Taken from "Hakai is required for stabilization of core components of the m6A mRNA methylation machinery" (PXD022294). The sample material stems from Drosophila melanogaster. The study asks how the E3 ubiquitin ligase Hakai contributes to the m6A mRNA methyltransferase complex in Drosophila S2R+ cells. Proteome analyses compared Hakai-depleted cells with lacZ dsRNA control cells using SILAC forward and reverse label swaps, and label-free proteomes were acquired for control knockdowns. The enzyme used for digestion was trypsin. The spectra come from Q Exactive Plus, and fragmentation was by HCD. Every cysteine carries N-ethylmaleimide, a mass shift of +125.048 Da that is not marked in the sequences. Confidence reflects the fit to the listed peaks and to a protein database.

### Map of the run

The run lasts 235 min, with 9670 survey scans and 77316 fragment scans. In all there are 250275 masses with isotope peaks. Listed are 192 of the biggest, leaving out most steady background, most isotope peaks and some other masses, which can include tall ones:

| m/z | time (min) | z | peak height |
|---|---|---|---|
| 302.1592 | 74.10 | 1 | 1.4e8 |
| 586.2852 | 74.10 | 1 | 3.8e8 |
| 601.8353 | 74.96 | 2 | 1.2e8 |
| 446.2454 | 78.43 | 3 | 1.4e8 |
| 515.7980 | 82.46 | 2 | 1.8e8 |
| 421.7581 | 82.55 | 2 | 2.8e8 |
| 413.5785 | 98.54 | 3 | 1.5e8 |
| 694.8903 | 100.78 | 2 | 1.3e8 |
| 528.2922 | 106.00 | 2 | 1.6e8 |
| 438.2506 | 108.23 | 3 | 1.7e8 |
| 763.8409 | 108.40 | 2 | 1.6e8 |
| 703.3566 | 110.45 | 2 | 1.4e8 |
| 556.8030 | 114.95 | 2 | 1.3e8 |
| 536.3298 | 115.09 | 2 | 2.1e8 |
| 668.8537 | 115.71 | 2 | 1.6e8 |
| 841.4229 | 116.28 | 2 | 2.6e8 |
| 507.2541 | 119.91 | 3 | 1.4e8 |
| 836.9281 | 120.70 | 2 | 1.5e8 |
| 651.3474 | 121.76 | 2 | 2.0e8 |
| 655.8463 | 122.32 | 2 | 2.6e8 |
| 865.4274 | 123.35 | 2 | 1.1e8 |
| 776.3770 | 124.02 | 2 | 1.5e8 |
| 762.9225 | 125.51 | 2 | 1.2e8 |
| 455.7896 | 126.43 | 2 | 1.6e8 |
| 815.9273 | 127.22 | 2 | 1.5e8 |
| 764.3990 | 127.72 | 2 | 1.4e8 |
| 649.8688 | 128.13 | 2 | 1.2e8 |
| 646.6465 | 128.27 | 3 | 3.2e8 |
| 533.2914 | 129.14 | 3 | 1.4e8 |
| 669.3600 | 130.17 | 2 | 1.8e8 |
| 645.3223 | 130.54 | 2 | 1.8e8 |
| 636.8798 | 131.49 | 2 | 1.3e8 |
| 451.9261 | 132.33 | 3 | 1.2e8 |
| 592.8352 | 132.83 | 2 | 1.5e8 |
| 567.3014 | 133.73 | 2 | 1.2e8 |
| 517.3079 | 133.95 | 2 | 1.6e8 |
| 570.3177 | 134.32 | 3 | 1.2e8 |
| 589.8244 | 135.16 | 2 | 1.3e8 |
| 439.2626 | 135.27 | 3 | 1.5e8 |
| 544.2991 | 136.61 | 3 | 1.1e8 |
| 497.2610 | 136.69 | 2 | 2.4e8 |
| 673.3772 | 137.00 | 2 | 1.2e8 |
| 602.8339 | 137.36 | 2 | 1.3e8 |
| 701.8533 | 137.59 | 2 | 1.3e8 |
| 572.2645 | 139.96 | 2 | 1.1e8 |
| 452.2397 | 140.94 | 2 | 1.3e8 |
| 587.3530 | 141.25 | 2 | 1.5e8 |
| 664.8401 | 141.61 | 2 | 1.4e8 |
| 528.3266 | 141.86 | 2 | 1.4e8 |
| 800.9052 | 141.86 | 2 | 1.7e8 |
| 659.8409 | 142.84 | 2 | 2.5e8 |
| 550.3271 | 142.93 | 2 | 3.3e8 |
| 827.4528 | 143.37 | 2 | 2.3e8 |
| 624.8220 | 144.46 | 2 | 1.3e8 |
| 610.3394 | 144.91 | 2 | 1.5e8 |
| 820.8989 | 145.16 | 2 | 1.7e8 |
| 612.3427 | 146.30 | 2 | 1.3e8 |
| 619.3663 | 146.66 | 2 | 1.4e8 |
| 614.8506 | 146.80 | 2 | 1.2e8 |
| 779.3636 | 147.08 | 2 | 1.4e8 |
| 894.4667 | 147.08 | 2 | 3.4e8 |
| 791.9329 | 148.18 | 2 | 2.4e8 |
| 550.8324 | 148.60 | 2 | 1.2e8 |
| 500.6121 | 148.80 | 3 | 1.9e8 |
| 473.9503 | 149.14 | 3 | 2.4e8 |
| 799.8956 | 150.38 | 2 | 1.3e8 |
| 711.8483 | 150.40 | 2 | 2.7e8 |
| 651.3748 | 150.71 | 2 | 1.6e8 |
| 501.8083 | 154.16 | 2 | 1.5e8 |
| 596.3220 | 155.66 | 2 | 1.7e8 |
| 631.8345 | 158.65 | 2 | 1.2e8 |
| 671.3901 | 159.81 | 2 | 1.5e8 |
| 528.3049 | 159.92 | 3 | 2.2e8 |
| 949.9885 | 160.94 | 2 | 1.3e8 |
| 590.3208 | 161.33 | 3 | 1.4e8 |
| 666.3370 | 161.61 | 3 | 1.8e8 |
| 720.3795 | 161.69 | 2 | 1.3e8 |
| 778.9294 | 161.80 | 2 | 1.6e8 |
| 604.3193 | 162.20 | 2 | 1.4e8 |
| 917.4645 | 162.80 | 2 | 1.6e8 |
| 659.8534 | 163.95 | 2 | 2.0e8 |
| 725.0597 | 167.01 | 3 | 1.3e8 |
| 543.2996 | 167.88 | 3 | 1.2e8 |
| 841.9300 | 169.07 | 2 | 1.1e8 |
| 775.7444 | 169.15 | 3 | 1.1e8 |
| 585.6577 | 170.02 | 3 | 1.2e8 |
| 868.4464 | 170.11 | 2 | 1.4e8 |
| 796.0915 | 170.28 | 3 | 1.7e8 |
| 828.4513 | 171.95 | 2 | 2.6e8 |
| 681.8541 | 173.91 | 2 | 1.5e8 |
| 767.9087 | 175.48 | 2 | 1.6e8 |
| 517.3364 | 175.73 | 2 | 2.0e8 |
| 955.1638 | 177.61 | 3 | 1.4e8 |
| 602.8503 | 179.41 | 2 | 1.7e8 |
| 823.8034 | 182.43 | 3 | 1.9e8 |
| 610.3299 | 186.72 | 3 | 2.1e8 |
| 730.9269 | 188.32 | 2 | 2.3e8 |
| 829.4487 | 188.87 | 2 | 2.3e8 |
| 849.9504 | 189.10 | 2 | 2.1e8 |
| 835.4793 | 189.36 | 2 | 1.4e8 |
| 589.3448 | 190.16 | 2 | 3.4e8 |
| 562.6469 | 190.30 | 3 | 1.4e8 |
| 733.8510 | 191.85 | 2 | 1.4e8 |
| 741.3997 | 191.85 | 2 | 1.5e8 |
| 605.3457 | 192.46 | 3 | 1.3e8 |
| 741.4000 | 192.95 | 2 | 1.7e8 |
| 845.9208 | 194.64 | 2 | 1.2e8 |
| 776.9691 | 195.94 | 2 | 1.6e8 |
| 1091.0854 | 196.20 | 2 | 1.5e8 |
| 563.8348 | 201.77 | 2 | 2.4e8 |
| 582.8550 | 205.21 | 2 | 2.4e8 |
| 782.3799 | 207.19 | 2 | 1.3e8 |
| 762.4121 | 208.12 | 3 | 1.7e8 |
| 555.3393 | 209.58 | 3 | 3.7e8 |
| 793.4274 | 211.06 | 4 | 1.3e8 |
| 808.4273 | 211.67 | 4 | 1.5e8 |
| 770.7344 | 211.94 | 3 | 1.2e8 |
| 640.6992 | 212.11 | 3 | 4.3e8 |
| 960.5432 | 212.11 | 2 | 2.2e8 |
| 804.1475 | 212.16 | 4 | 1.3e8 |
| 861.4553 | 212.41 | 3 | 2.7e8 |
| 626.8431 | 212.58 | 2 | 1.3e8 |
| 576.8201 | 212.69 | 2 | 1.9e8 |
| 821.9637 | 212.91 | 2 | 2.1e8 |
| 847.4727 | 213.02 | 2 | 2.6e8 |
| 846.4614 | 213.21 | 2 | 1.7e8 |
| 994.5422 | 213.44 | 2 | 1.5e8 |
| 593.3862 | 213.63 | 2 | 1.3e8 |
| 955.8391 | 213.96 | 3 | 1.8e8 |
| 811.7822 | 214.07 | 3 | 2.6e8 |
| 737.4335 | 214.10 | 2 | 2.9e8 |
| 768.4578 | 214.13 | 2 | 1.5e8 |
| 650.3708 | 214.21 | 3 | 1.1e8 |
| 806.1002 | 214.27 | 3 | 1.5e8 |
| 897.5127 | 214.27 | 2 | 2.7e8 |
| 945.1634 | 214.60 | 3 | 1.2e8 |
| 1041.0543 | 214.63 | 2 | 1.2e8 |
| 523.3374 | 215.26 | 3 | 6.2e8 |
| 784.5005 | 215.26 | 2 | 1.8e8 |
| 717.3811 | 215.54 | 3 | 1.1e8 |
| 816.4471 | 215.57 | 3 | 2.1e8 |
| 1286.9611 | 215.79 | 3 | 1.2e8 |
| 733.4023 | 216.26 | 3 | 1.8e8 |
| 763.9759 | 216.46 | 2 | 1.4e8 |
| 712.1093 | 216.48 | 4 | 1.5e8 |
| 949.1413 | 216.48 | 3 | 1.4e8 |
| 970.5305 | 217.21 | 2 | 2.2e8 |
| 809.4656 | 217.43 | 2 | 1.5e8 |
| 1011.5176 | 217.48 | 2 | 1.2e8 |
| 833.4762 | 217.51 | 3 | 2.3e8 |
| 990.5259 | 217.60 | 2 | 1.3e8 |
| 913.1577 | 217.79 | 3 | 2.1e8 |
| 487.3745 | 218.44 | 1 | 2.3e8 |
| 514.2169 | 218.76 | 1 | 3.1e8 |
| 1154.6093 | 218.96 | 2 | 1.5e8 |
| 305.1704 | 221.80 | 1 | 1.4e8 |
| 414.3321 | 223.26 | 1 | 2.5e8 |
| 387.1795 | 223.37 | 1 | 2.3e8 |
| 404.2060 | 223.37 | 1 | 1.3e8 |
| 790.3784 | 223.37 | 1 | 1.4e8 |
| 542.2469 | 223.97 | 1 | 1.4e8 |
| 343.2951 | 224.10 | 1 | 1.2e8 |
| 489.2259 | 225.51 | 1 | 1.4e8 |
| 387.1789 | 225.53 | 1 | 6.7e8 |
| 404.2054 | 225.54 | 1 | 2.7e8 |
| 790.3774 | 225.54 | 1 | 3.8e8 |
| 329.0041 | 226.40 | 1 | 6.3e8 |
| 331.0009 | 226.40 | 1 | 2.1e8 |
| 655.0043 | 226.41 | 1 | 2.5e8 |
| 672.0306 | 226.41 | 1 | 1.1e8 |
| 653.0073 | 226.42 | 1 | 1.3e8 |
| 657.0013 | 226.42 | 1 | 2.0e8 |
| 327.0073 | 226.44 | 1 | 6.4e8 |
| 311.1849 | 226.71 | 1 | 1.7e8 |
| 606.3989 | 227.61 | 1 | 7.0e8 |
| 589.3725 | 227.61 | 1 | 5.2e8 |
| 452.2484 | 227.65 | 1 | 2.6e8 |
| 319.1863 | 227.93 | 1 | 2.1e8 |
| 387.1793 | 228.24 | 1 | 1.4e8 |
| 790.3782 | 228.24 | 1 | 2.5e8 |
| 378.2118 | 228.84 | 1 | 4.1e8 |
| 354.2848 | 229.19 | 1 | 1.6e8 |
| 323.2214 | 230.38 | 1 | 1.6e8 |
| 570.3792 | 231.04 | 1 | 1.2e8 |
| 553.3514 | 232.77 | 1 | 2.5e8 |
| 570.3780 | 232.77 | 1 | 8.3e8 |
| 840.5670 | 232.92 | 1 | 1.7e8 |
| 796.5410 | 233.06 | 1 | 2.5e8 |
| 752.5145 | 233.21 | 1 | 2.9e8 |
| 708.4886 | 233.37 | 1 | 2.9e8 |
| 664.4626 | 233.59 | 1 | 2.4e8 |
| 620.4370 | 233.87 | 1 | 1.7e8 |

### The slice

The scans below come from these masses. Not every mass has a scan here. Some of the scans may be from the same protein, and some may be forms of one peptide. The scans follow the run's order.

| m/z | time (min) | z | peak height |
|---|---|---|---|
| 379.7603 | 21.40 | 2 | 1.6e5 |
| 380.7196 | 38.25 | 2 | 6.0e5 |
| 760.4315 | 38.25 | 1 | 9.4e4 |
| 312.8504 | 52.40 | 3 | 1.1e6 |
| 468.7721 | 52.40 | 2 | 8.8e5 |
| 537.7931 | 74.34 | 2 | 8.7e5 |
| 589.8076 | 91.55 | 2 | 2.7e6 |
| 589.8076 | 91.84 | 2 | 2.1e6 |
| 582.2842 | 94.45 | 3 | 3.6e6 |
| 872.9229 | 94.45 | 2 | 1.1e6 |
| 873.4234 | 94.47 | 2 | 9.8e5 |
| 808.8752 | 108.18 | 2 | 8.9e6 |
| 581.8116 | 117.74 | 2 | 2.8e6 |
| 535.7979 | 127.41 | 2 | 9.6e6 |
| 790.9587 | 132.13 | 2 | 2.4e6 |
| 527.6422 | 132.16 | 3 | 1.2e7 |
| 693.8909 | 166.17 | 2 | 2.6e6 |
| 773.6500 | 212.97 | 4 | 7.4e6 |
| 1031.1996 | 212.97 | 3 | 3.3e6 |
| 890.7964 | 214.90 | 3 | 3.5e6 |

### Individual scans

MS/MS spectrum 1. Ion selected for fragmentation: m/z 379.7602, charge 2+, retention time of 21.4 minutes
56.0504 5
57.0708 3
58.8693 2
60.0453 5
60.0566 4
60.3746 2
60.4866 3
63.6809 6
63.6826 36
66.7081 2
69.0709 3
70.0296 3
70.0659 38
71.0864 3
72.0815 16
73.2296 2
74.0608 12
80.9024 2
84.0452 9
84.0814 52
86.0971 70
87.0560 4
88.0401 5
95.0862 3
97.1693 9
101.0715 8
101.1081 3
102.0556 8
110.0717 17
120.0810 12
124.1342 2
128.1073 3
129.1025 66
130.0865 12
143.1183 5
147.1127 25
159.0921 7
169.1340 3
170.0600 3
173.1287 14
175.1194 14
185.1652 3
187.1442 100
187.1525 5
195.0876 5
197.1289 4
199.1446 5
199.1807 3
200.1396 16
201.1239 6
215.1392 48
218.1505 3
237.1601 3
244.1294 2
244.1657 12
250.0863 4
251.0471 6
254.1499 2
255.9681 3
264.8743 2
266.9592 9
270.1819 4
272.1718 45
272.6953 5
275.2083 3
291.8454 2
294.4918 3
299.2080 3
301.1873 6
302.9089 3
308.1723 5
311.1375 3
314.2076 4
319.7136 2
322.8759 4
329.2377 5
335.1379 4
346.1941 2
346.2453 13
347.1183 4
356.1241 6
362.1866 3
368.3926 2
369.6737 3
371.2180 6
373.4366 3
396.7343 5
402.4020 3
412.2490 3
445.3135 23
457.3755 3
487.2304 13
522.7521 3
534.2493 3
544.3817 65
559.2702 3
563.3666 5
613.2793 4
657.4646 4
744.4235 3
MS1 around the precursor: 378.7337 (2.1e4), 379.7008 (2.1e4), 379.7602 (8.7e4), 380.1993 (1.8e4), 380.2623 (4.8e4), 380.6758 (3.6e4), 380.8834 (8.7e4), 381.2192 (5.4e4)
Plausible peptides:
1. TLVVAKK [0.99]
What each peak is: 72.0815 = imm. V; 74.0608 = a1; 84.0814 = imm. K-NH3; 86.0971 = imm. L/I; 101.1081 = imm. K; 129.1025 = y1-H2O; 130.0865 = y1-NH3; 147.1127 = y1; 187.1442 = a2; 197.1289 = b2-H2O; 215.1392 = b2; 270.1819 = internal VVA; 272.6953 = y5++; 275.2083 = y2; 299.2080 = internal VAK; 314.2076 = b3; 329.2377 = y6++; 346.2453 = y3; 445.3135 = y4; 544.3817 = y5; 657.4646 = y6

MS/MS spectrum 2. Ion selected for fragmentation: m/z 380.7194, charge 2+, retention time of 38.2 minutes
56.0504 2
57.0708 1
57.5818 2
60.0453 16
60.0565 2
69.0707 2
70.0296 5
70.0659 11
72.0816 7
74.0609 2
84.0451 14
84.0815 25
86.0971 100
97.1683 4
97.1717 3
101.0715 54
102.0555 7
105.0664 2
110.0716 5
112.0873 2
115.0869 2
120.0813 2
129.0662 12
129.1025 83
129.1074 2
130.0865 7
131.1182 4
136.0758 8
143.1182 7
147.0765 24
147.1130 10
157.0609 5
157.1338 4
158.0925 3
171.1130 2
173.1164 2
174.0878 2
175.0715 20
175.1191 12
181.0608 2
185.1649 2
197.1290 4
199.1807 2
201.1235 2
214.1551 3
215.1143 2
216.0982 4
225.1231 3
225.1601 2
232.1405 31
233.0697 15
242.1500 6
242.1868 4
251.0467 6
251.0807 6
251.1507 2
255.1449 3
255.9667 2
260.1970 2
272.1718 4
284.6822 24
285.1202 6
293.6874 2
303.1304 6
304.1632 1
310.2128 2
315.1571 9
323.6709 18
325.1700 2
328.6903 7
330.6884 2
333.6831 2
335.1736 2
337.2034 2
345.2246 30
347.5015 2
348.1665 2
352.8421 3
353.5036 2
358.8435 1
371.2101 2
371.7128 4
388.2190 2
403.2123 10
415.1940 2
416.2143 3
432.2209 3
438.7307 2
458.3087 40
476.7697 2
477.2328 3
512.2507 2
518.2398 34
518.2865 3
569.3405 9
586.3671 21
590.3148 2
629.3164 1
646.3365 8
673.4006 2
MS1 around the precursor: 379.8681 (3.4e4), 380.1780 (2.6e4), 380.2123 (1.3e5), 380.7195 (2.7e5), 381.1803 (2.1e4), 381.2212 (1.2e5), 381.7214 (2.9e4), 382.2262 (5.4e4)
Plausible peptides:
1. SSQLIGR [0.99]
What each peak is: 60.0453 = a1; 84.0451 = imm. Q-NH3; 86.0971 = imm. L/I; 101.0715 = imm. Q; 112.0873 = imm. R-NH3; 147.0765 = a2; 157.0609 = b2-H2O; 158.0925 = y1-NH3; 175.0715 = b2; 175.1191 = y1; 215.1143 = y2-NH3; 232.1405 = y2; 285.1202 = b3-H2O; 293.6874 = y5++; 303.1304 = b3; 328.6903 = y6-NH3++; 337.2034 = y6++; 345.2246 = y3; 371.7128 = parent-H2O++; 388.2190 = a4; 416.2143 = b4; 458.3087 = y4; 569.3405 = y5-NH3; 586.3671 = y5; 673.4006 = y6

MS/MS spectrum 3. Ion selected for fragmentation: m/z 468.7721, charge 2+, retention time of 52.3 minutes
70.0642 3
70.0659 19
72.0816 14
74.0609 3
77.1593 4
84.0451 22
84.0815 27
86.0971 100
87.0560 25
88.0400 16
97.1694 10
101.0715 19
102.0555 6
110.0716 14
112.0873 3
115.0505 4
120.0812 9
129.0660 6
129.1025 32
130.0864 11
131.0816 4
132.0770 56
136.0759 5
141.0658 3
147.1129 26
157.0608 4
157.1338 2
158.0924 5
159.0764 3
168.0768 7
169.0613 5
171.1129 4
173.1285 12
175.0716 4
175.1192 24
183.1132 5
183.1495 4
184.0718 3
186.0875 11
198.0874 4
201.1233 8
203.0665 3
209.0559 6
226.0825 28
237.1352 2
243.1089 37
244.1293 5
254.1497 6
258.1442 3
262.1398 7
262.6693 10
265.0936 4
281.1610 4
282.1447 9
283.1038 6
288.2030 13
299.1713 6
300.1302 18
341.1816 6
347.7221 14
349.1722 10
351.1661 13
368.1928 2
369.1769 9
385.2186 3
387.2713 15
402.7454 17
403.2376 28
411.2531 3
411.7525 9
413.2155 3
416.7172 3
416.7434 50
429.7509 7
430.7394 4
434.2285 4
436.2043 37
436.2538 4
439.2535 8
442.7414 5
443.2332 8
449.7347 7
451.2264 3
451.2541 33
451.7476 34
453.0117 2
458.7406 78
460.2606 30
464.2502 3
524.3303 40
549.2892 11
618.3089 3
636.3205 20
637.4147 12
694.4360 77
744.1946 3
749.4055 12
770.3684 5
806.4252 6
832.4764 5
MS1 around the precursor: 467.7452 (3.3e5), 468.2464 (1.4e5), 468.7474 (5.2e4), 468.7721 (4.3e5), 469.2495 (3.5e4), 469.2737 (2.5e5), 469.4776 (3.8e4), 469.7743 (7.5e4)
Plausible peptides:
1. NQGLHVLR [0.99]
What each peak is: 72.0816 = imm. V; 84.0451 = imm. Q-NH3; 86.0971 = imm. L/I; 87.0560 = a1; 101.0715 = imm. Q; 110.0716 = imm. H; 112.0873 = imm. R-NH3; 158.0924 = y1-NH3; 175.1192 = y1; 226.0825 = b2-NH3; 243.1089 = b2; 262.6693 = y4++; 283.1038 = b3-NH3; 288.2030 = y2; 300.1302 = b3; 347.7221 = y6++; 385.2186 = a4; 387.2713 = y3; 403.2376 = y7-NH3++; 411.7525 = y7++; 413.2155 = b4; 460.2606 = parent-NH3++; 524.3303 = y4; 637.4147 = y5; 694.4360 = y6
Apparently also in the isolation window: QGLSISSDK, 2+, precursor 467.74. Ions: 147.1129 = y1; 186.0875 = b2; 262.1398 = y2; 299.1713 = b3; 349.1722 = y3; 436.2043 = y4; 549.2892 = y5; 636.3205 = y6; 749.4055 = y7; 806.4252 = y8

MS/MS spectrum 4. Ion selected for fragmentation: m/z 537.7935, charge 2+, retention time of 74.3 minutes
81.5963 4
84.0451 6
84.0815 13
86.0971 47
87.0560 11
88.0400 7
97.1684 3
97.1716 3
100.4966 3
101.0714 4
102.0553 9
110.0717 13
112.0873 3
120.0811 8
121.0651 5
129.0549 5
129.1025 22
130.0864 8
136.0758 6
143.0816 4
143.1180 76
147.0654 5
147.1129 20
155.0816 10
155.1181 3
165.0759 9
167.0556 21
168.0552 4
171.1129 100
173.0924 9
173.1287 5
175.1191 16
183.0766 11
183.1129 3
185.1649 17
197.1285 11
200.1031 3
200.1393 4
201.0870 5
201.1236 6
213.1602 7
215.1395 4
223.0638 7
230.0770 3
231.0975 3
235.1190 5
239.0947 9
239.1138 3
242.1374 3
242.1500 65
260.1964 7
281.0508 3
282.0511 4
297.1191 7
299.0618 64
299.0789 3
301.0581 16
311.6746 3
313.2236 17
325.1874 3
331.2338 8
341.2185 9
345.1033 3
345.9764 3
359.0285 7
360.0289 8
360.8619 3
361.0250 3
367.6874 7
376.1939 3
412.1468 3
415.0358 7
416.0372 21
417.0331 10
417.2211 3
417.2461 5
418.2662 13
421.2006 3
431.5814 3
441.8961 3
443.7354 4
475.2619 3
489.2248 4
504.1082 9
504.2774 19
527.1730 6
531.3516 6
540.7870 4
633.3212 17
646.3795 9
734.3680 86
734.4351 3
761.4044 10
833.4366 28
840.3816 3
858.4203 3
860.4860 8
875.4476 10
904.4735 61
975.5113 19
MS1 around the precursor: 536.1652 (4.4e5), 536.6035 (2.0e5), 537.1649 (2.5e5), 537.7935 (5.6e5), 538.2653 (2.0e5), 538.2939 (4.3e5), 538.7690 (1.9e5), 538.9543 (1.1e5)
Plausible peptides:
1. VAAVTESLER [0.99]
What each peak is: 84.0451 = imm. E-H2O; 86.0971 = imm. L/I; 102.0553 = imm. E; 112.0873 = imm. R-NH3; 143.0816 = internal AA; 143.1180 = a2; 171.1129 = b2; 173.1287 = internal VT-CO; 175.1191 = y1; 183.1129 = internal VT-H2O; 201.1236 = internal VT; 231.0975 = internal TE; 242.1500 = b3; 313.2236 = a4; 341.2185 = b4; 367.6874 = y6++; 417.2211 = y7++; 417.2461 = y3; 443.7354 = y8-H2O++; 504.2774 = y4; 633.3212 = y5; 734.3680 = y6; 833.4366 = y7; 904.4735 = y8; 975.5113 = y9

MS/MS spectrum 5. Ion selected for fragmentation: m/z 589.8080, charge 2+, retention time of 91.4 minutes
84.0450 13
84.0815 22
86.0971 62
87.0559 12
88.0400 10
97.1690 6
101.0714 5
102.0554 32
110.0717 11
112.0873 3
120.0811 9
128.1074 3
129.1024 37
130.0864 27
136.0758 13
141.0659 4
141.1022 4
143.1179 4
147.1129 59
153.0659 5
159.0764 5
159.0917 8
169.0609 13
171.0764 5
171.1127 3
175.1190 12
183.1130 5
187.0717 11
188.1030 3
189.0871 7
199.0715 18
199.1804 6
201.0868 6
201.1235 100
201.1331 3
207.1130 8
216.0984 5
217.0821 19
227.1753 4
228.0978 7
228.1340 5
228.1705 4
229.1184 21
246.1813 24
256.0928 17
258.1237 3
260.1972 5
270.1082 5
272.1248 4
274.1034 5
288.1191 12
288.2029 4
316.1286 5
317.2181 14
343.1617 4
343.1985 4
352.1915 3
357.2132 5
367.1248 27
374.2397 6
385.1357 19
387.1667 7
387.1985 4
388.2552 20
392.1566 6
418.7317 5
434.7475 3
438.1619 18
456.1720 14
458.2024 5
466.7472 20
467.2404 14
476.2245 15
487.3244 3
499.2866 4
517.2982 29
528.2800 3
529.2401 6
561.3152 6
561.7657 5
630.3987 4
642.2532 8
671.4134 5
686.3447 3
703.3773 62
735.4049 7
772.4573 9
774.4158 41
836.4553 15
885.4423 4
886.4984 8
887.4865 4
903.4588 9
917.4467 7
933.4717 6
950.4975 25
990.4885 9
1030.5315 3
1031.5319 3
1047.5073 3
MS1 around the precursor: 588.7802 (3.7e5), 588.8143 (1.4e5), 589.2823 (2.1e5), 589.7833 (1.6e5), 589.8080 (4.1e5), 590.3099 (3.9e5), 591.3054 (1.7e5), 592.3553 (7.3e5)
Plausible peptides:
1. DLNTM(+15.99)TLQVK [0.99]
What each peak is: 84.0450 = imm. Q-NH3; 84.0815 = imm. K-NH3; 86.0971 = imm. L/I; 87.0559 = imm. N; 88.0400 = a1; 101.0714 = imm. Q; 129.1024 = y1-H2O; 130.0864 = y1-NH3; 147.1129 = y1; 201.1235 = a2; 228.1705 = y2-H2O; 229.1184 = b2; 246.1813 = y2; 343.1617 = b3; 343.1985 = internal TLQ; 357.2132 = y3-NH3; 374.2397 = y3; 418.7317 = y7++; 466.7472 = y8-H2O++; 467.2404 = y8-NH3++; 487.3244 = y4; 671.4134 = y6-CH4SO; 735.4049 = y6; 772.4573 = y7-CH4SO; 836.4553 = y7; 886.4984 = y8-CH4SO; 933.4717 = y8-NH3; 950.4975 = y8
Apparently also in the isolation window: EGSEAWEAAVK, 2+, precursor 588.78. Ions: 187.0717 = b2; 274.1034 = b3; 317.2181 = y3; 388.2552 = y4; 517.2982 = y5; 703.3773 = y6; 774.4158 = y7; 903.4588 = y8; 990.4885 = y9; 1047.5073 = y10

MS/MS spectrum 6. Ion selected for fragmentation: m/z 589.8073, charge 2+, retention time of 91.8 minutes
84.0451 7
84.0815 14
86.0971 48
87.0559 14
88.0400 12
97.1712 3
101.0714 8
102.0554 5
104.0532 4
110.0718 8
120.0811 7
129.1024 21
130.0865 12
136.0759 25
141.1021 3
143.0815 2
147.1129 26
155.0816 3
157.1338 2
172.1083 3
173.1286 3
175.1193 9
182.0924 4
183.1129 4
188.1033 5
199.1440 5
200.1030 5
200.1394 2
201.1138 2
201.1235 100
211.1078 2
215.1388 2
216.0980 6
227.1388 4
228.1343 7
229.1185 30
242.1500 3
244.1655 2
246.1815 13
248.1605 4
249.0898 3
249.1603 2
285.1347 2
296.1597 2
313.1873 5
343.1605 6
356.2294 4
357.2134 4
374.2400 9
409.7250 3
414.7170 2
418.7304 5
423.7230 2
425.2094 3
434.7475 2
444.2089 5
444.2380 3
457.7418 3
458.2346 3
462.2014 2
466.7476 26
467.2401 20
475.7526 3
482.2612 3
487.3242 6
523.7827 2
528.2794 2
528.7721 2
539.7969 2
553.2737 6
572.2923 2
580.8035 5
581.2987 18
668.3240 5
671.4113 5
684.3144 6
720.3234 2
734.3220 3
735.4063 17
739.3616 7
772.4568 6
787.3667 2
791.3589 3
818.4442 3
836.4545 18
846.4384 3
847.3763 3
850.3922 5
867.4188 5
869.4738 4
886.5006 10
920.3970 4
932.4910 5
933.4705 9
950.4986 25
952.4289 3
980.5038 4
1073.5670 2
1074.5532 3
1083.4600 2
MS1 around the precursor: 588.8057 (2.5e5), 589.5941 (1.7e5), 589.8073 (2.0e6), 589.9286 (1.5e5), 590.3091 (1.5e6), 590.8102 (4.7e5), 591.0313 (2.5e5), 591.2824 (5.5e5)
Same precursor as scan 5 and at about the same time. Recurring here: that scan's y1, y2, y3, y4, y6, y7, y7++ and y8.
Plausible peptides:
1. DLNTM(+15.99)TLQVK [0.99]
What each peak is: 84.0451 = imm. Q-NH3; 84.0815 = imm. K-NH3; 86.0971 = imm. L/I; 87.0559 = imm. N; 88.0400 = a1; 101.0714 = imm. Q; 104.0532 = imm. M; 129.1024 = y1-H2O; 130.0865 = y1-NH3; 147.1129 = y1; 188.1033 = internal NT-CO; 200.1394 = internal LN-CO; 201.1235 = a2; 211.1078 = b2-H2O; 215.1388 = internal TL; 216.0980 = internal NT; 228.1343 = internal LN; 229.1185 = b2; 242.1500 = internal LQ; 246.1815 = y2; 249.0898 = internal TM(+15.99); 343.1605 = b3; 356.2294 = y3-H2O; 357.2134 = y3-NH3; 374.2400 = y3; 409.7250 = y7-H2O++; 418.7304 = y7++; 444.2089 = b4; 466.7476 = y8-H2O++; 467.2401 = y8-NH3++; 475.7526 = y8++; 487.3242 = y4; 523.7827 = y9-NH3++; 580.8035 = parent-H2O++; 581.2987 = parent-NH3++; 671.4113 = y6-CH4SO; 735.4063 = y6; 772.4568 = y7-CH4SO; 787.3667 = b7-H2O; 818.4442 = y7-H2O; 836.4545 = y7; 886.5006 = y8-CH4SO; 932.4910 = y8-H2O; 933.4705 = y8-NH3; 950.4986 = y8

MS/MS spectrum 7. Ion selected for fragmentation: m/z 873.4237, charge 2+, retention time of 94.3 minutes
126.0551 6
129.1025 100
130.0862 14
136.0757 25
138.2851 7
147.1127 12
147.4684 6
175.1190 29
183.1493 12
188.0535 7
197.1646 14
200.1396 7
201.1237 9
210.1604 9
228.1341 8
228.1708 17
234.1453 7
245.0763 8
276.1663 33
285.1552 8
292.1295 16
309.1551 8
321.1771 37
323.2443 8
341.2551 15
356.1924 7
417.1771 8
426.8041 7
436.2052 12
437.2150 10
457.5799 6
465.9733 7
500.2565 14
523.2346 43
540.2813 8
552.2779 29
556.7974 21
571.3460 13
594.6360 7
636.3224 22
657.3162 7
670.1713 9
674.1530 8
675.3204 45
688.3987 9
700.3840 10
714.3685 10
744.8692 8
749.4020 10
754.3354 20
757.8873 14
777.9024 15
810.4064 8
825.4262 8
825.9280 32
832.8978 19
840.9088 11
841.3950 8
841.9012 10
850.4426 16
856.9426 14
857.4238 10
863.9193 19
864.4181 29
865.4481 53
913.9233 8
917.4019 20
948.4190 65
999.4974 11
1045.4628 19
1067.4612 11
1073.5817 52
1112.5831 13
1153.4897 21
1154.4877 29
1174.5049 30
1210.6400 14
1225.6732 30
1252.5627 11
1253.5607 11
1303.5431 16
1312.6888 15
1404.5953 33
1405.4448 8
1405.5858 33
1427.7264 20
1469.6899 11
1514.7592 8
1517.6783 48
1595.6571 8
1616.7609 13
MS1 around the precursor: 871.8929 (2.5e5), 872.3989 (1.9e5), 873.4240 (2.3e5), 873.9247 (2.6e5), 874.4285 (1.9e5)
Plausible peptides:
1. KVLTEEQYSDFETR selected as M+1 [0.99]
What each peak is: 136.0757 = imm. Y; 175.1190 = y1; 210.1604 = b2-H2O; 228.1708 = b2; 276.1663 = y2; 323.2443 = b3-H2O; 341.2551 = b3; 523.2346 = y8++; 552.2779 = y4; 571.3460 = b5; 700.3840 = b6; 754.3354 = y6; 863.9193 = parent-H2O++; 864.4181 = parent-NH3++; 917.4019 = y7; 1045.4628 = y8; 1174.5049 = y9; 1303.5431 = y10; 1404.5953 = y11; 1469.6899 = b12; 1517.6783 = y12; 1616.7609 = y13

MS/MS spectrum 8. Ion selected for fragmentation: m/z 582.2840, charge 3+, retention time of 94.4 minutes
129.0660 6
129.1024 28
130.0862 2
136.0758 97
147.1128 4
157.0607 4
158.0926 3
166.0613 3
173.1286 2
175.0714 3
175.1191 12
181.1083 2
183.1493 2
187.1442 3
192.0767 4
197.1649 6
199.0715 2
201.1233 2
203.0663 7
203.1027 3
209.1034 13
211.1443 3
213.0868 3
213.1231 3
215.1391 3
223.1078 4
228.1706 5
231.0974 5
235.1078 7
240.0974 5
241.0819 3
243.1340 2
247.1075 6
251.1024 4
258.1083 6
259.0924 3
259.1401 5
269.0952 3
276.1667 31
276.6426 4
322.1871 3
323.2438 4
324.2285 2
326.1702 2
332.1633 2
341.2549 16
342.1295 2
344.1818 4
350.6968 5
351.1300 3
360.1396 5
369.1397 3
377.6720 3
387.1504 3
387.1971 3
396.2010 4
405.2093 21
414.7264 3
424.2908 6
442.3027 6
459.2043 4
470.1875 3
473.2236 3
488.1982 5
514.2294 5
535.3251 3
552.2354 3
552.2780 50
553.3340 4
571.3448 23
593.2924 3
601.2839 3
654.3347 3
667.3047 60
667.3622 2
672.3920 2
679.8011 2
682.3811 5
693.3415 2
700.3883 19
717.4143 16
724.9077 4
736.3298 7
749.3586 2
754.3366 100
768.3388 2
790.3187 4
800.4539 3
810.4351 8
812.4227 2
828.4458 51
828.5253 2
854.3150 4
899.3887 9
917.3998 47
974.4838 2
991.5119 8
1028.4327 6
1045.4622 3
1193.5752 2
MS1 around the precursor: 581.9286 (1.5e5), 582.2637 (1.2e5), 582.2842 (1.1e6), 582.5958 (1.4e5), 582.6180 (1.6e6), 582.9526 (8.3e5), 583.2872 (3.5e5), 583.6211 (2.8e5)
Plausible peptides:
1. KVLTEEQYSDFETR [0.99]
What each peak is: 136.0758 = imm. Y; 158.0926 = y1-NH3; 175.0714 = internal SD-CO; 175.1191 = y1; 187.1442 = internal LT-CO; 203.0663 = internal SD; 203.1027 = internal TE-CO; 211.1443 = b2-NH3; 213.0868 = internal TE-H2O; 215.1391 = internal LT; 223.1078 = internal YS-CO; 228.1706 = b2; 231.0974 = internal TE; 240.0974 = internal EQ-H2O; 241.0819 = internal EE-H2O; 251.1024 = internal YS; 258.1083 = internal EQ; 259.0924 = internal EE; 259.1401 = y2-NH3; 276.1667 = y2; 276.6426 = y4++; 323.2438 = b3-H2O; 324.2285 = b3-NH3; 326.1702 = internal LTE-H2O; 341.2549 = b3; 342.1295 = internal TEE-H2O; 344.1818 = internal LTE; 350.6968 = b6++; 360.1396 = internal TEE; 369.1397 = internal EEQ-H2O; 377.6720 = y6++; 387.1504 = internal EEQ; 387.1971 = y3-H2O; 405.2093 = y3; 414.7264 = b7++; 424.2908 = b4-H2O; 442.3027 = b4; 459.2043 = y7++; 473.2236 = internal LTEE; 488.1982 = internal TEEQ; 514.2294 = y8-H2O++; 552.2780 = y4; 553.3340 = b5-H2O; 571.3448 = b5; 667.3047 = y5; 672.3920 = a6; 682.3811 = b6-H2O; 700.3883 = b6; 736.3298 = y6-H2O; 754.3366 = y6; 800.4539 = a7; 810.4351 = b7-H2O; 828.4458 = b7; 899.3887 = y7-H2O; 917.3998 = y7; 974.4838 = b8-NH3; 991.5119 = b8; 1028.4327 = y8-NH3; 1045.4622 = y8; 1193.5752 = b10

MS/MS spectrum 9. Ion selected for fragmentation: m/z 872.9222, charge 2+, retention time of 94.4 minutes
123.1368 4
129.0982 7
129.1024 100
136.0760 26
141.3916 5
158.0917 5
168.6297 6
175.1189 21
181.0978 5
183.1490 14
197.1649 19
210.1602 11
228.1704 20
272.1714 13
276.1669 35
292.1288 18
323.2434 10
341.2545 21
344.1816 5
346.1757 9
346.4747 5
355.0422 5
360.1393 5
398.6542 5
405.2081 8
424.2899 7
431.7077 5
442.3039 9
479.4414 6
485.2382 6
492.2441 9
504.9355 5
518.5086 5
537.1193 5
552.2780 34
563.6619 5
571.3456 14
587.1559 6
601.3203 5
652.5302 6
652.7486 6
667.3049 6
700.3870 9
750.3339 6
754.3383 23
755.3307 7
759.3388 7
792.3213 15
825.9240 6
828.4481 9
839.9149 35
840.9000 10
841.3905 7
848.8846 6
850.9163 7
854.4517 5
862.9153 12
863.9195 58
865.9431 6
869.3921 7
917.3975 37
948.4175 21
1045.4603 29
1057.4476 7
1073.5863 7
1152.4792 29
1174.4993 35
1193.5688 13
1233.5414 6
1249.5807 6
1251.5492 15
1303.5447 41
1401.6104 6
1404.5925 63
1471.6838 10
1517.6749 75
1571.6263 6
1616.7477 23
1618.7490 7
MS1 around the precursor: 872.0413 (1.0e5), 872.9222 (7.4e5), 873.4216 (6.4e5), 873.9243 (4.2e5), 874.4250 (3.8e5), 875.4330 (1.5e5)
The same neutral mass as scan 8, in a different charge state and at about the same time. The peaks in common include that scan's y1, y2, y3, y4, y5, y6, y7 and y8.
Plausible peptides:
1. KVLTEEQYSDFETR [0.99]
What each peak is: 136.0760 = imm. Y; 158.0917 = y1-NH3; 175.1189 = y1; 210.1602 = b2-H2O; 228.1704 = b2; 276.1669 = y2; 292.1288 = internal QY; 323.2434 = b3-H2O; 341.2545 = b3; 344.1816 = internal LTE; 360.1393 = internal TEE; 405.2081 = y3; 424.2899 = b4-H2O; 442.3039 = b4; 552.2780 = y4; 571.3456 = b5; 667.3049 = y5; 700.3870 = b6; 750.3339 = y12-H2O++; 754.3383 = y6; 759.3388 = y12++; 828.4481 = b7; 863.9195 = parent-H2O++; 917.3975 = y7; 1045.4603 = y8; 1174.4993 = y9; 1193.5688 = b10; 1303.5447 = y10; 1404.5925 = y11; 1517.6749 = y12; 1616.7477 = y13

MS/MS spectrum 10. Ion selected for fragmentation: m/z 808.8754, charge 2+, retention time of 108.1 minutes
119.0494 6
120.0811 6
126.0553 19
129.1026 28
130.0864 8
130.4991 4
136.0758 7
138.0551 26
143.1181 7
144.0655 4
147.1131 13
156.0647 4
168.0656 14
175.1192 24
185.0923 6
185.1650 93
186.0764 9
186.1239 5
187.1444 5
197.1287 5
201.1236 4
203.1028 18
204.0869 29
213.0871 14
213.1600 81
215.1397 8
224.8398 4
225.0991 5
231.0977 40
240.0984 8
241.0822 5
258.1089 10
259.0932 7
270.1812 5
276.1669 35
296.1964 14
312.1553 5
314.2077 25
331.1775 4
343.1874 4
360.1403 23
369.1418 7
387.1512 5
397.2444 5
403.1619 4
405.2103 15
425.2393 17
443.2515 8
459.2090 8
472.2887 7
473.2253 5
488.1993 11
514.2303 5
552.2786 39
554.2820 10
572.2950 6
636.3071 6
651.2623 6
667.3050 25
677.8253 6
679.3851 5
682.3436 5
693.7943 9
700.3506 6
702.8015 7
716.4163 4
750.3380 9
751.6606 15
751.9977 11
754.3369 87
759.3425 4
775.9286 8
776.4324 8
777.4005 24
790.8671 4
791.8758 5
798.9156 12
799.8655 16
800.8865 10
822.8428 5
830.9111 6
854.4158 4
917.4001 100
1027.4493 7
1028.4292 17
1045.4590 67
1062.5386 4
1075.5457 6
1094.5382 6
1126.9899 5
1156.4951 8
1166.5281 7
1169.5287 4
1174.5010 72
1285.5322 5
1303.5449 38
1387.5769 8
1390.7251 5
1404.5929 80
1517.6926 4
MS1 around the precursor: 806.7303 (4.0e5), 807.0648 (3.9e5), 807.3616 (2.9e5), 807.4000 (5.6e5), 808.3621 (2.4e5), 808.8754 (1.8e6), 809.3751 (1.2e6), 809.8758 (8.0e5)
Compared with scan 9, the neutral mass is about 128.09 Da lighter. Recurring here: scan 9's y5, y6, y7, y8, y9, y10, y11 and y12++. Moved by the same mass: that scan's b3 to 213.1600 (b2 here), b4 to 314.2077 (b3 here), b5 to 443.2515 (b4 here), b6 to 572.2950 (b5 here), b7 to 700.3506 (b6 here).
Plausible peptides:
1. VLTEEQYSDFETR [0.99]
What each peak is: 120.0811 = imm. F; 136.0758 = imm. Y; 175.1192 = y1; 185.1650 = a2; 187.1444 = internal LT-CO; 197.1287 = internal LT-H2O; 203.1028 = internal TE-CO; 213.0871 = internal TE-H2O; 213.1600 = b2; 215.1397 = internal LT; 231.0977 = internal TE; 240.0984 = internal EQ-H2O; 241.0822 = internal EE-H2O; 258.1089 = internal EQ; 259.0932 = internal EE; 276.1669 = y2; 296.1964 = b3-H2O; 314.2077 = b3; 360.1403 = internal TEE; 369.1418 = internal EEQ-H2O; 387.1512 = internal EEQ; 405.2103 = y3; 425.2393 = b4-H2O; 443.2515 = b4; 459.2090 = y7++; 473.2253 = internal LTEE; 488.1993 = internal TEEQ; 514.2303 = y8-H2O++; 552.2786 = y4; 554.2820 = b5-H2O; 572.2950 = b5; 667.3050 = y5; 682.3436 = b6-H2O; 693.7943 = y11-H2O++; 700.3506 = b6; 702.8015 = y11++; 750.3380 = y12-H2O++; 754.3369 = y6; 759.3425 = y12++; 799.8655 = parent-H2O++; 917.4001 = y7; 1027.4493 = y8-H2O; 1028.4292 = y8-NH3; 1045.4590 = y8; 1156.4951 = y9-H2O; 1174.5010 = y9; 1285.5322 = y10-H2O; 1303.5449 = y10; 1387.5769 = y11-NH3; 1404.5929 = y11

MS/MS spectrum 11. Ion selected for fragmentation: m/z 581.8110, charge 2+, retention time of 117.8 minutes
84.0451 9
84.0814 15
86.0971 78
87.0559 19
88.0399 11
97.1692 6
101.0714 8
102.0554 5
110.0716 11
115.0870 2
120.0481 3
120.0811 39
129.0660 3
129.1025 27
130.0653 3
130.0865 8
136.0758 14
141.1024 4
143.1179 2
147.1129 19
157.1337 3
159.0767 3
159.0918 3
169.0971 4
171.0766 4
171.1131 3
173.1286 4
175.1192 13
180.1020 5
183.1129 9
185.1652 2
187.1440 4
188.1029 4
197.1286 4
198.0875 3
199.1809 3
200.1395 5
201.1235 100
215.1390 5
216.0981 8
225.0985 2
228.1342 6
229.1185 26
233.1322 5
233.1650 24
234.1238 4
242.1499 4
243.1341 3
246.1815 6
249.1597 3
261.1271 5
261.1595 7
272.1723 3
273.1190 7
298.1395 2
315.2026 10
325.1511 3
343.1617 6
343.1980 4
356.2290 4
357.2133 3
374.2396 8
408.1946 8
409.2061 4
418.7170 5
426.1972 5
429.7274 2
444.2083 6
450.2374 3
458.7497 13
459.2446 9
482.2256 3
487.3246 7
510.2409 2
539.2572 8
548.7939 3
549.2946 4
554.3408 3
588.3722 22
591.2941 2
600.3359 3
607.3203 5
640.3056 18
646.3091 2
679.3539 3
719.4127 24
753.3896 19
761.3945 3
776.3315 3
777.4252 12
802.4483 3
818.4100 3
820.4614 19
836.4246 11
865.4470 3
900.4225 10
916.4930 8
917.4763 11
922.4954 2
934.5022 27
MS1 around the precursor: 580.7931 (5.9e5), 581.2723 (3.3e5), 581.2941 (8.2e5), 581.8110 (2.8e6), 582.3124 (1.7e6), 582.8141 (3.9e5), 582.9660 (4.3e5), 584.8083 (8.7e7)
Compared with scan 6, this peptide measures about 15.99 Da lighter. Shared peaks include scan 6's b2, b3, b4, y1, y2, y3 and y4. Moved by the same mass: scan 6's y6 to 719.4127, y7 to 820.4614, y8 to 934.5022.
Plausible peptides:
1. DLNTMTLQVK [0.99]
What each peak is: 84.0451 = imm. Q-NH3; 84.0814 = imm. K-NH3; 86.0971 = imm. L/I; 87.0559 = imm. N; 88.0399 = a1; 101.0714 = imm. Q; 129.1025 = y1-H2O; 130.0865 = y1-NH3; 147.1129 = y1; 187.1440 = internal TL-CO; 188.1029 = internal NT-CO; 197.1286 = internal TL-H2O; 198.0875 = internal NT-H2O; 200.1395 = internal LN-CO; 201.1235 = a2; 215.1390 = internal TL; 216.0981 = internal NT; 228.1342 = internal LN; 229.1185 = b2; 242.1499 = internal LQ; 246.1815 = y2; 325.1511 = b3-H2O; 343.1617 = b3; 343.1980 = internal TLQ; 356.2290 = y3-H2O; 357.2133 = y3-NH3; 374.2396 = y3; 426.1972 = b4-H2O; 444.2083 = b4; 458.7497 = y8-H2O++; 459.2446 = y8-NH3++; 487.3246 = y4; 588.3722 = y5; 719.4127 = y6; 802.4483 = y7-H2O; 820.4614 = y7; 900.4225 = b8-NH3; 916.4930 = y8-H2O; 917.4763 = y8-NH3; 934.5022 = y8

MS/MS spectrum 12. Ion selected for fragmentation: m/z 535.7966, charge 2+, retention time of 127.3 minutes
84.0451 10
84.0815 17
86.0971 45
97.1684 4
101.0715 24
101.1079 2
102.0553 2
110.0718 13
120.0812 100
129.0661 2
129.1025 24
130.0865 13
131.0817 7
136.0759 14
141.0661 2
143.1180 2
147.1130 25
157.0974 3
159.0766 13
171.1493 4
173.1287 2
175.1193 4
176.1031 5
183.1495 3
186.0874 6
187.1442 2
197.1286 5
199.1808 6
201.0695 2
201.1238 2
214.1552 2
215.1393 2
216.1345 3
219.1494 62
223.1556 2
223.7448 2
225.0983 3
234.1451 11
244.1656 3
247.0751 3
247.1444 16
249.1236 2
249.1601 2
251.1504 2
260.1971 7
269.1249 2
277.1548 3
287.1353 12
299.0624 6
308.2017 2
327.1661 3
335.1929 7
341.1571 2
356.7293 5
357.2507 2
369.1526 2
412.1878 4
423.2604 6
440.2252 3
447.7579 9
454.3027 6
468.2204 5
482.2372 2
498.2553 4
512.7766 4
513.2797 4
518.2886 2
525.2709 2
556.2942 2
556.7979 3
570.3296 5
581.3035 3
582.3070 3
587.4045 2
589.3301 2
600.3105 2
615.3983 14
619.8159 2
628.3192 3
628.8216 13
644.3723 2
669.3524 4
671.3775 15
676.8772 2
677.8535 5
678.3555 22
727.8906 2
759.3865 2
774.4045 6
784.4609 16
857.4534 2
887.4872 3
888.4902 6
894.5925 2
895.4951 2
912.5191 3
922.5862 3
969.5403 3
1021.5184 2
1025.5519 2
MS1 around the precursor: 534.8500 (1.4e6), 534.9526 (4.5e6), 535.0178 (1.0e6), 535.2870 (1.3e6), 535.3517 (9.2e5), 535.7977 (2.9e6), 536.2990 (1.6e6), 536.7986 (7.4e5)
Plausible peptides:
1. TGQITFYLK [0.99]
What each peak is: 84.0451 = imm. Q-NH3; 84.0815 = imm. K-NH3; 86.0971 = imm. L/I; 101.0715 = imm. Q; 101.1079 = imm. K; 120.0812 = imm. F; 129.1025 = y1-H2O; 130.0865 = y1-NH3; 131.0817 = a2; 136.0759 = imm. Y; 141.0661 = b2-H2O; 147.1130 = y1; 159.0766 = b2; 186.0874 = internal GQ; 187.1442 = internal IT-CO; 197.1286 = internal IT-H2O; 215.1393 = internal IT; 249.1236 = internal TF; 260.1971 = y2; 269.1249 = b3-H2O; 277.1548 = y4-NH3++; 287.1353 = b3; 412.1878 = internal TFY; 423.2604 = y3; 447.7579 = y7-H2O++; 525.2709 = internal ITFY; 570.3296 = y4; 671.3775 = y5; 784.4609 = y6; 895.4951 = y7-NH3; 912.5191 = y7; 969.5403 = y8
Apparently also in the isolation window: FVVGSSHIYLYTSK, 3+, precursor 534.28. Ions: 234.1451 = y2; 247.1444 = b2; 335.1929 = y3; 498.2553 = y4; 774.4045 = y6; 887.4872 = y7

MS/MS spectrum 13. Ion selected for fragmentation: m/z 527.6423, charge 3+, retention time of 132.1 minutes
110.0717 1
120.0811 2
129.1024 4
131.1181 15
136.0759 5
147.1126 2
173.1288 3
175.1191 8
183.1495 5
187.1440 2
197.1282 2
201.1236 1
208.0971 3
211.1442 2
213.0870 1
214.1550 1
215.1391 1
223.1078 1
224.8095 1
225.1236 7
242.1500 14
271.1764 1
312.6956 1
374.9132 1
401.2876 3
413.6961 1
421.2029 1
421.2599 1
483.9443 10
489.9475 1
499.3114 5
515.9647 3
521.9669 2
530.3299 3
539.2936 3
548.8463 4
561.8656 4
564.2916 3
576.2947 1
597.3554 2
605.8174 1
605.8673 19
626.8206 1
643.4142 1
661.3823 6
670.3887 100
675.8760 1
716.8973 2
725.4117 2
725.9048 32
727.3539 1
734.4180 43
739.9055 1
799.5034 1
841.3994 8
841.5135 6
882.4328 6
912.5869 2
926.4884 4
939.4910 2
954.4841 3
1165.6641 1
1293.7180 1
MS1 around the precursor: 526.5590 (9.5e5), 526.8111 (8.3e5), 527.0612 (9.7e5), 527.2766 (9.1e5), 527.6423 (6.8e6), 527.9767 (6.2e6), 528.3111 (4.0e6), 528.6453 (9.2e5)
Plausible peptides:
1. LQENVRPTLELLR [0.99]
What each peak is: 175.1191 = y1; 187.1440 = internal TL-CO; 197.1282 = internal TL-H2O; 214.1550 = a2; 215.1391 = internal TL; 225.1236 = b2-NH3; 242.1500 = b2; 271.1764 = y2-NH3; 401.2876 = y3; 421.2599 = y7++; 489.9475 = y12+++; 499.3114 = y8++; 521.9669 = parent-NH3+++; 530.3299 = y4; 548.8463 = y9++; 597.3554 = y10-NH3++; 605.8673 = y10++; 643.4142 = y5; 661.3823 = y11-H2O++; 670.3887 = y11++; 725.4117 = y12-H2O++; 725.9048 = y12-NH3++; 734.4180 = y12++; 841.5135 = y7; 1293.7180 = b11

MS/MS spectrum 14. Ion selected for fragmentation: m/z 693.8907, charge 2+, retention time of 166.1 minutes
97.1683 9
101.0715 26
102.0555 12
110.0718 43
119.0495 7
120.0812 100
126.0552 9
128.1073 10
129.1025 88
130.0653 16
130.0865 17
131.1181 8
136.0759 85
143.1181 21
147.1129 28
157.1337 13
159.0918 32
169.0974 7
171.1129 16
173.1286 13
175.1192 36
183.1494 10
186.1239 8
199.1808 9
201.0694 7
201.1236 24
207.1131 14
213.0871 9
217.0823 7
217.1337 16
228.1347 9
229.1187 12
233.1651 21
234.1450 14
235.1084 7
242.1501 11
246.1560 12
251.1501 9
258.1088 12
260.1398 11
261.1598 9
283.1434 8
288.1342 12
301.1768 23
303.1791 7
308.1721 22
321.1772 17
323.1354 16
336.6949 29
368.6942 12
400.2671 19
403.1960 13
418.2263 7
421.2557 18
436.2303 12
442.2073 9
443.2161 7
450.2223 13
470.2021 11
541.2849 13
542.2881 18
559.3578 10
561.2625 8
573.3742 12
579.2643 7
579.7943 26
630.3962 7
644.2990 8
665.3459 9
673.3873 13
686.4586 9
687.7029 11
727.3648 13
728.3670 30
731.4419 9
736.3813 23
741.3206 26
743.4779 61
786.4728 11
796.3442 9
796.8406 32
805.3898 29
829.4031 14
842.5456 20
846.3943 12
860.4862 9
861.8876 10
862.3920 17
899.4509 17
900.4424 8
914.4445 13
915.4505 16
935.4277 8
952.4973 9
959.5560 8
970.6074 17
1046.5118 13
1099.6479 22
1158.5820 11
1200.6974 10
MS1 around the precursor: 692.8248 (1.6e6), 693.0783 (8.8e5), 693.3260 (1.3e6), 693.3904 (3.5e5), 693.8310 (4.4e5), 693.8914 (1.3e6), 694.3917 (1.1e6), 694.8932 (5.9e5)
Plausible peptides:
1. WTEQVGLTLIAR [0.99]
What each peak is: 101.0715 = imm. Q; 102.0555 = imm. E; 159.0918 = imm. W; 175.1192 = y1; 246.1560 = y2; 260.1398 = a2; 288.1342 = b2; 573.3742 = y5; 644.2990 = b5; 686.4586 = y6; 743.4779 = y7; 842.5456 = y8; 915.4505 = b8; 970.6074 = y9; 1099.6479 = y10; 1200.6974 = y11
Apparently also in the isolation window: GLHLPM(+15.99)AYFLQSEACHHLEESSK, 4+, precursor 692.83. Ions: 147.1129 = y1; 171.1129 = b2; 234.1450 = y2; 308.1721 = b3; 321.1772 = y3; 421.2557 = b4; 450.2223 = y4; 579.2643 = y5; 665.3459 = b6; 736.3813 = b7; 829.4031 = y7; 899.4509 = b8; 1046.5118 = b9

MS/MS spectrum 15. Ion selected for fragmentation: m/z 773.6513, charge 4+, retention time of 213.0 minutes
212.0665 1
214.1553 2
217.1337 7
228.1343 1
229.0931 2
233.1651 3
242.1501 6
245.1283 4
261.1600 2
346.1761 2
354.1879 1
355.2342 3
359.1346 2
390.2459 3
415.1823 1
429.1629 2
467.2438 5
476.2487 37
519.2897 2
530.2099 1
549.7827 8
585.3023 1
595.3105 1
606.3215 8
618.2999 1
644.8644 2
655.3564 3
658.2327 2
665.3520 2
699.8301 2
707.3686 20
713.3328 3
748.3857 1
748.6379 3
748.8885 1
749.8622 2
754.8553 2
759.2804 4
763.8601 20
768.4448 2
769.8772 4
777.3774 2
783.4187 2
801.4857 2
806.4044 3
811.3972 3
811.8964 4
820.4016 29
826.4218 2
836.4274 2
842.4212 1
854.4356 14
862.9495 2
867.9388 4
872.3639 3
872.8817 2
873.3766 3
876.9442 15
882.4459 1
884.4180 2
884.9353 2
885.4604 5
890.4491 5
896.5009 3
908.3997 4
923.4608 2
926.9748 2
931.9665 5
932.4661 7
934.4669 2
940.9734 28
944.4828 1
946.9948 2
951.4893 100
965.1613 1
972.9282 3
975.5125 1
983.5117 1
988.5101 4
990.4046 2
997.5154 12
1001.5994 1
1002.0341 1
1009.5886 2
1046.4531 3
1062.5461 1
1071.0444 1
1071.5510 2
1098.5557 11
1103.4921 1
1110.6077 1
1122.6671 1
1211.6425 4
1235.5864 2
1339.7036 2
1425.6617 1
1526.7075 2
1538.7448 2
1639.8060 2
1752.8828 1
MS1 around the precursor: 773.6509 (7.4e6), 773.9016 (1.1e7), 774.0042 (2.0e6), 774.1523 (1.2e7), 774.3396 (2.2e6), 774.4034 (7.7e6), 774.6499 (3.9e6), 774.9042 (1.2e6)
Plausible peptides:
1. TPSEDNDILLHYQILQLFPFTSESKR [0.99]
What each peak is: 214.1553 = internal QI-CO; 217.1337 = internal FP-CO; 233.1651 = internal LF-CO; 242.1501 = internal QI; 245.1283 = internal FP; 261.1600 = internal LF; 346.1761 = internal PFT; 354.1879 = y6++; 355.2342 = internal QIL; 390.2459 = y3; 415.1823 = b4; 429.1629 = internal PSED; 467.2438 = y8-H2O++; 476.2487 = y8++; 519.2897 = y4; 530.2099 = b5; 549.7827 = y9++; 606.3215 = y5; 618.2999 = b11++; 658.2327 = internal PSEDND; 665.3520 = y16+++; 699.8301 = b12++; 707.3686 = y6; 748.3857 = y25++++; 748.6379 = y25++++ isotope; 748.8885 = y25++++ 2nd isotope; 754.8553 = b13-H2O++; 759.2804 = b7; 763.8601 = b13++; 811.3972 = b14-H2O++; 811.8964 = b14-NH3++; 820.4016 = b14++; 836.4274 = y7-H2O; 854.4356 = y7; 867.9388 = b15-H2O++; 872.3639 = b8; 876.9442 = b15++; 931.9665 = b16-H2O++; 932.4661 = b16-NH3++; 934.4669 = y8-NH3; 940.9734 = b16++; 951.4893 = y8; 965.1613 = y24+++; 988.5101 = b17-H2O++; 997.5154 = b17++; 1062.5461 = b18-NH3++; 1071.0444 = b18++; 1071.5510 = b18++ isotope; 1098.5557 = y9; 1110.6077 = y18++; 1211.6425 = y10; 1235.5864 = b11; 1339.7036 = y11; 1526.7075 = b13; 1639.8060 = b14; 1752.8828 = b15

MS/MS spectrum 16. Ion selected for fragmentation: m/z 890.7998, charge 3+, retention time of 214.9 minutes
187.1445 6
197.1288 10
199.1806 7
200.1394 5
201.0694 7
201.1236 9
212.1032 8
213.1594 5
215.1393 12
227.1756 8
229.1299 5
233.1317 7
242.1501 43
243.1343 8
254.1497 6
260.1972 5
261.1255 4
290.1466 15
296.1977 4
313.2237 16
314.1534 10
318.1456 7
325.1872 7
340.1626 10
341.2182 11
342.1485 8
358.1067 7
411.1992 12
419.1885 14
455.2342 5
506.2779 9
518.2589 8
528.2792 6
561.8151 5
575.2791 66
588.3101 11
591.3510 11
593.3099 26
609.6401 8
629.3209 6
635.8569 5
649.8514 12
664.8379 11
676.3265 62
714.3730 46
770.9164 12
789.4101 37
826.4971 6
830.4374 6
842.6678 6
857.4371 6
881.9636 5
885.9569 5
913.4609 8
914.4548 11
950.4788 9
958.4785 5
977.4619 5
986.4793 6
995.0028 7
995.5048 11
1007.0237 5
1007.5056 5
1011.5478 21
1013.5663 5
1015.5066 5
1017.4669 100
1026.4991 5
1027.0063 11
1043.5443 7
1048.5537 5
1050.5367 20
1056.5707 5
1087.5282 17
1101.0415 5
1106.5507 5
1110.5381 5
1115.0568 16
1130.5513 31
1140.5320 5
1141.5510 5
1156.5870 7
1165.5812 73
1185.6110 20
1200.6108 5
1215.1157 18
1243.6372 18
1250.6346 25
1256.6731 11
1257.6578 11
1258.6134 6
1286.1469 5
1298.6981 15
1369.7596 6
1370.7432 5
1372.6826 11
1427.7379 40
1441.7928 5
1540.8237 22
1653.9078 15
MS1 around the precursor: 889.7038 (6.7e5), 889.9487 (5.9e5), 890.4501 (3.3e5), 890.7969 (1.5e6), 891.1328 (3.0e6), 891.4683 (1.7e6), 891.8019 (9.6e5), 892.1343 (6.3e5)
Compared with scan 4, this peptide measures about 1595.81 Da heavier. Recurring here: scan 4's b3 and b4. Shifted by that mass, divided by the ion's charge: that scan's y6++ to 1165.5812 (y19++ here), y7++ to 1215.1157 (y20++ here).
Plausible peptides:
1. VAAVTESLERELELLCLTGVEDR [0.90]
What each peak is: 187.1445 = internal LT-CO; 197.1288 = internal LT-H2O; 199.1806 = internal LL-CO; 201.1236 = internal VT; 215.1393 = internal LT; 227.1756 = internal LL; 242.1501 = b3; 243.1343 = internal LE; 290.1466 = y2; 313.2237 = a4; 314.1534 = internal LC-CO; 341.2182 = b4; 342.1485 = internal LC; 419.1885 = y3; 455.2342 = internal LLC; 518.2589 = y4; 528.2792 = internal LERE; 575.2791 = y5; 593.3099 = b11++; 649.8514 = b12++; 676.3265 = y6; 714.3730 = b13++; 770.9164 = b14++; 789.4101 = y7; 885.9569 = y14++; 950.4788 = y15++; 1007.0237 = y16++; 1017.4669 = y8; 1048.5537 = b18++; 1050.5367 = y17++; 1056.5707 = b10; 1106.5507 = y18-NH3++; 1115.0568 = y18++; 1130.5513 = y9; 1156.5870 = y19-H2O++; 1165.5812 = y19++; 1185.6110 = b11; 1215.1157 = y20++; 1243.6372 = y10; 1250.6346 = y21++; 1286.1469 = y22++; 1298.6981 = b12; 1372.6826 = y11; 1427.7379 = b13; 1540.8237 = b14; 1653.9078 = b15

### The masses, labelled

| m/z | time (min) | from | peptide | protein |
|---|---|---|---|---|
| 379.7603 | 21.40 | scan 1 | TLVVAKK | Phospholipid-transporting ATPase (Q9VK06) |
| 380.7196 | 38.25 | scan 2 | SSQLIGR | Phospholipid-transporting ATPase (Q9VK06) |
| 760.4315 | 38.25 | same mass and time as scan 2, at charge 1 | SSQLIGR | Phospholipid-transporting ATPase (Q9VK06) |
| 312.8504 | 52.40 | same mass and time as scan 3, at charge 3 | NQGLHVLR | Phospholipid-transporting ATPase (Q9VK06) |
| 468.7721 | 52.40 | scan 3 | NQGLHVLR | Phospholipid-transporting ATPase (Q9VK06) |
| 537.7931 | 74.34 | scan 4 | VAAVTESLER | Phospholipid-transporting ATPase (Q9VK06) |
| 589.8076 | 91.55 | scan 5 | DLNTM(+15.99)TLQVK | Phospholipid-transporting ATPase (Q9VK06) |
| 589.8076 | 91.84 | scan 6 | DLNTM(+15.99)TLQVK | Phospholipid-transporting ATPase (Q9VK06) |
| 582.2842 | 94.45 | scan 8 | KVLTEEQYSDFETR | Phospholipid-transporting ATPase (Q9VK06) |
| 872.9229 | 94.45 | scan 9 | KVLTEEQYSDFETR | Phospholipid-transporting ATPase (Q9VK06) |
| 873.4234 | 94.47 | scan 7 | KVLTEEQYSDFETR selected as M+1 | Phospholipid-transporting ATPase (Q9VK06) |
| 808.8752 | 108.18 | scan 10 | VLTEEQYSDFETR | Phospholipid-transporting ATPase (Q9VK06) |
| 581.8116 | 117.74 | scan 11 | DLNTMTLQVK | Phospholipid-transporting ATPase (Q9VK06) |
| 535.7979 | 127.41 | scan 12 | TGQITFYLK | Phospholipid-transporting ATPase (Q9VK06) |
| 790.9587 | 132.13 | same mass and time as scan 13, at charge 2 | LQENVRPTLELLR | Phospholipid-transporting ATPase (Q9VK06) |
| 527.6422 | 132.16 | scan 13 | LQENVRPTLELLR | Phospholipid-transporting ATPase (Q9VK06) |
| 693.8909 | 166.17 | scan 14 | WTEQVGLTLIAR | Phospholipid-transporting ATPase (Q9VK06) |
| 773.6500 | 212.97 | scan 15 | TPSEDNDILLHYQILQLFPFTSESKR | Phospholipid-transporting ATPase (Q9VK06) |
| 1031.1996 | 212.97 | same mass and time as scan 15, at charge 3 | TPSEDNDILLHYQILQLFPFTSESKR | Phospholipid-transporting ATPase (Q9VK06) |
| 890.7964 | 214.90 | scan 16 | VAAVTESLERELELLCLTGVEDR | Phospholipid-transporting ATPase (Q9VK06) |

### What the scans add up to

- Scans 1, 2, 3, 4, 5, 6, 7, 8, 9, 10, 11, 12, 13, 14, 15 and 16: 12 peptides of Phospholipid-transporting ATPase (CG6263, Q9VK06). These scans cover residues 713-760, 770-778, 808-827, 842-877 and 900-914 of its 1256 residues.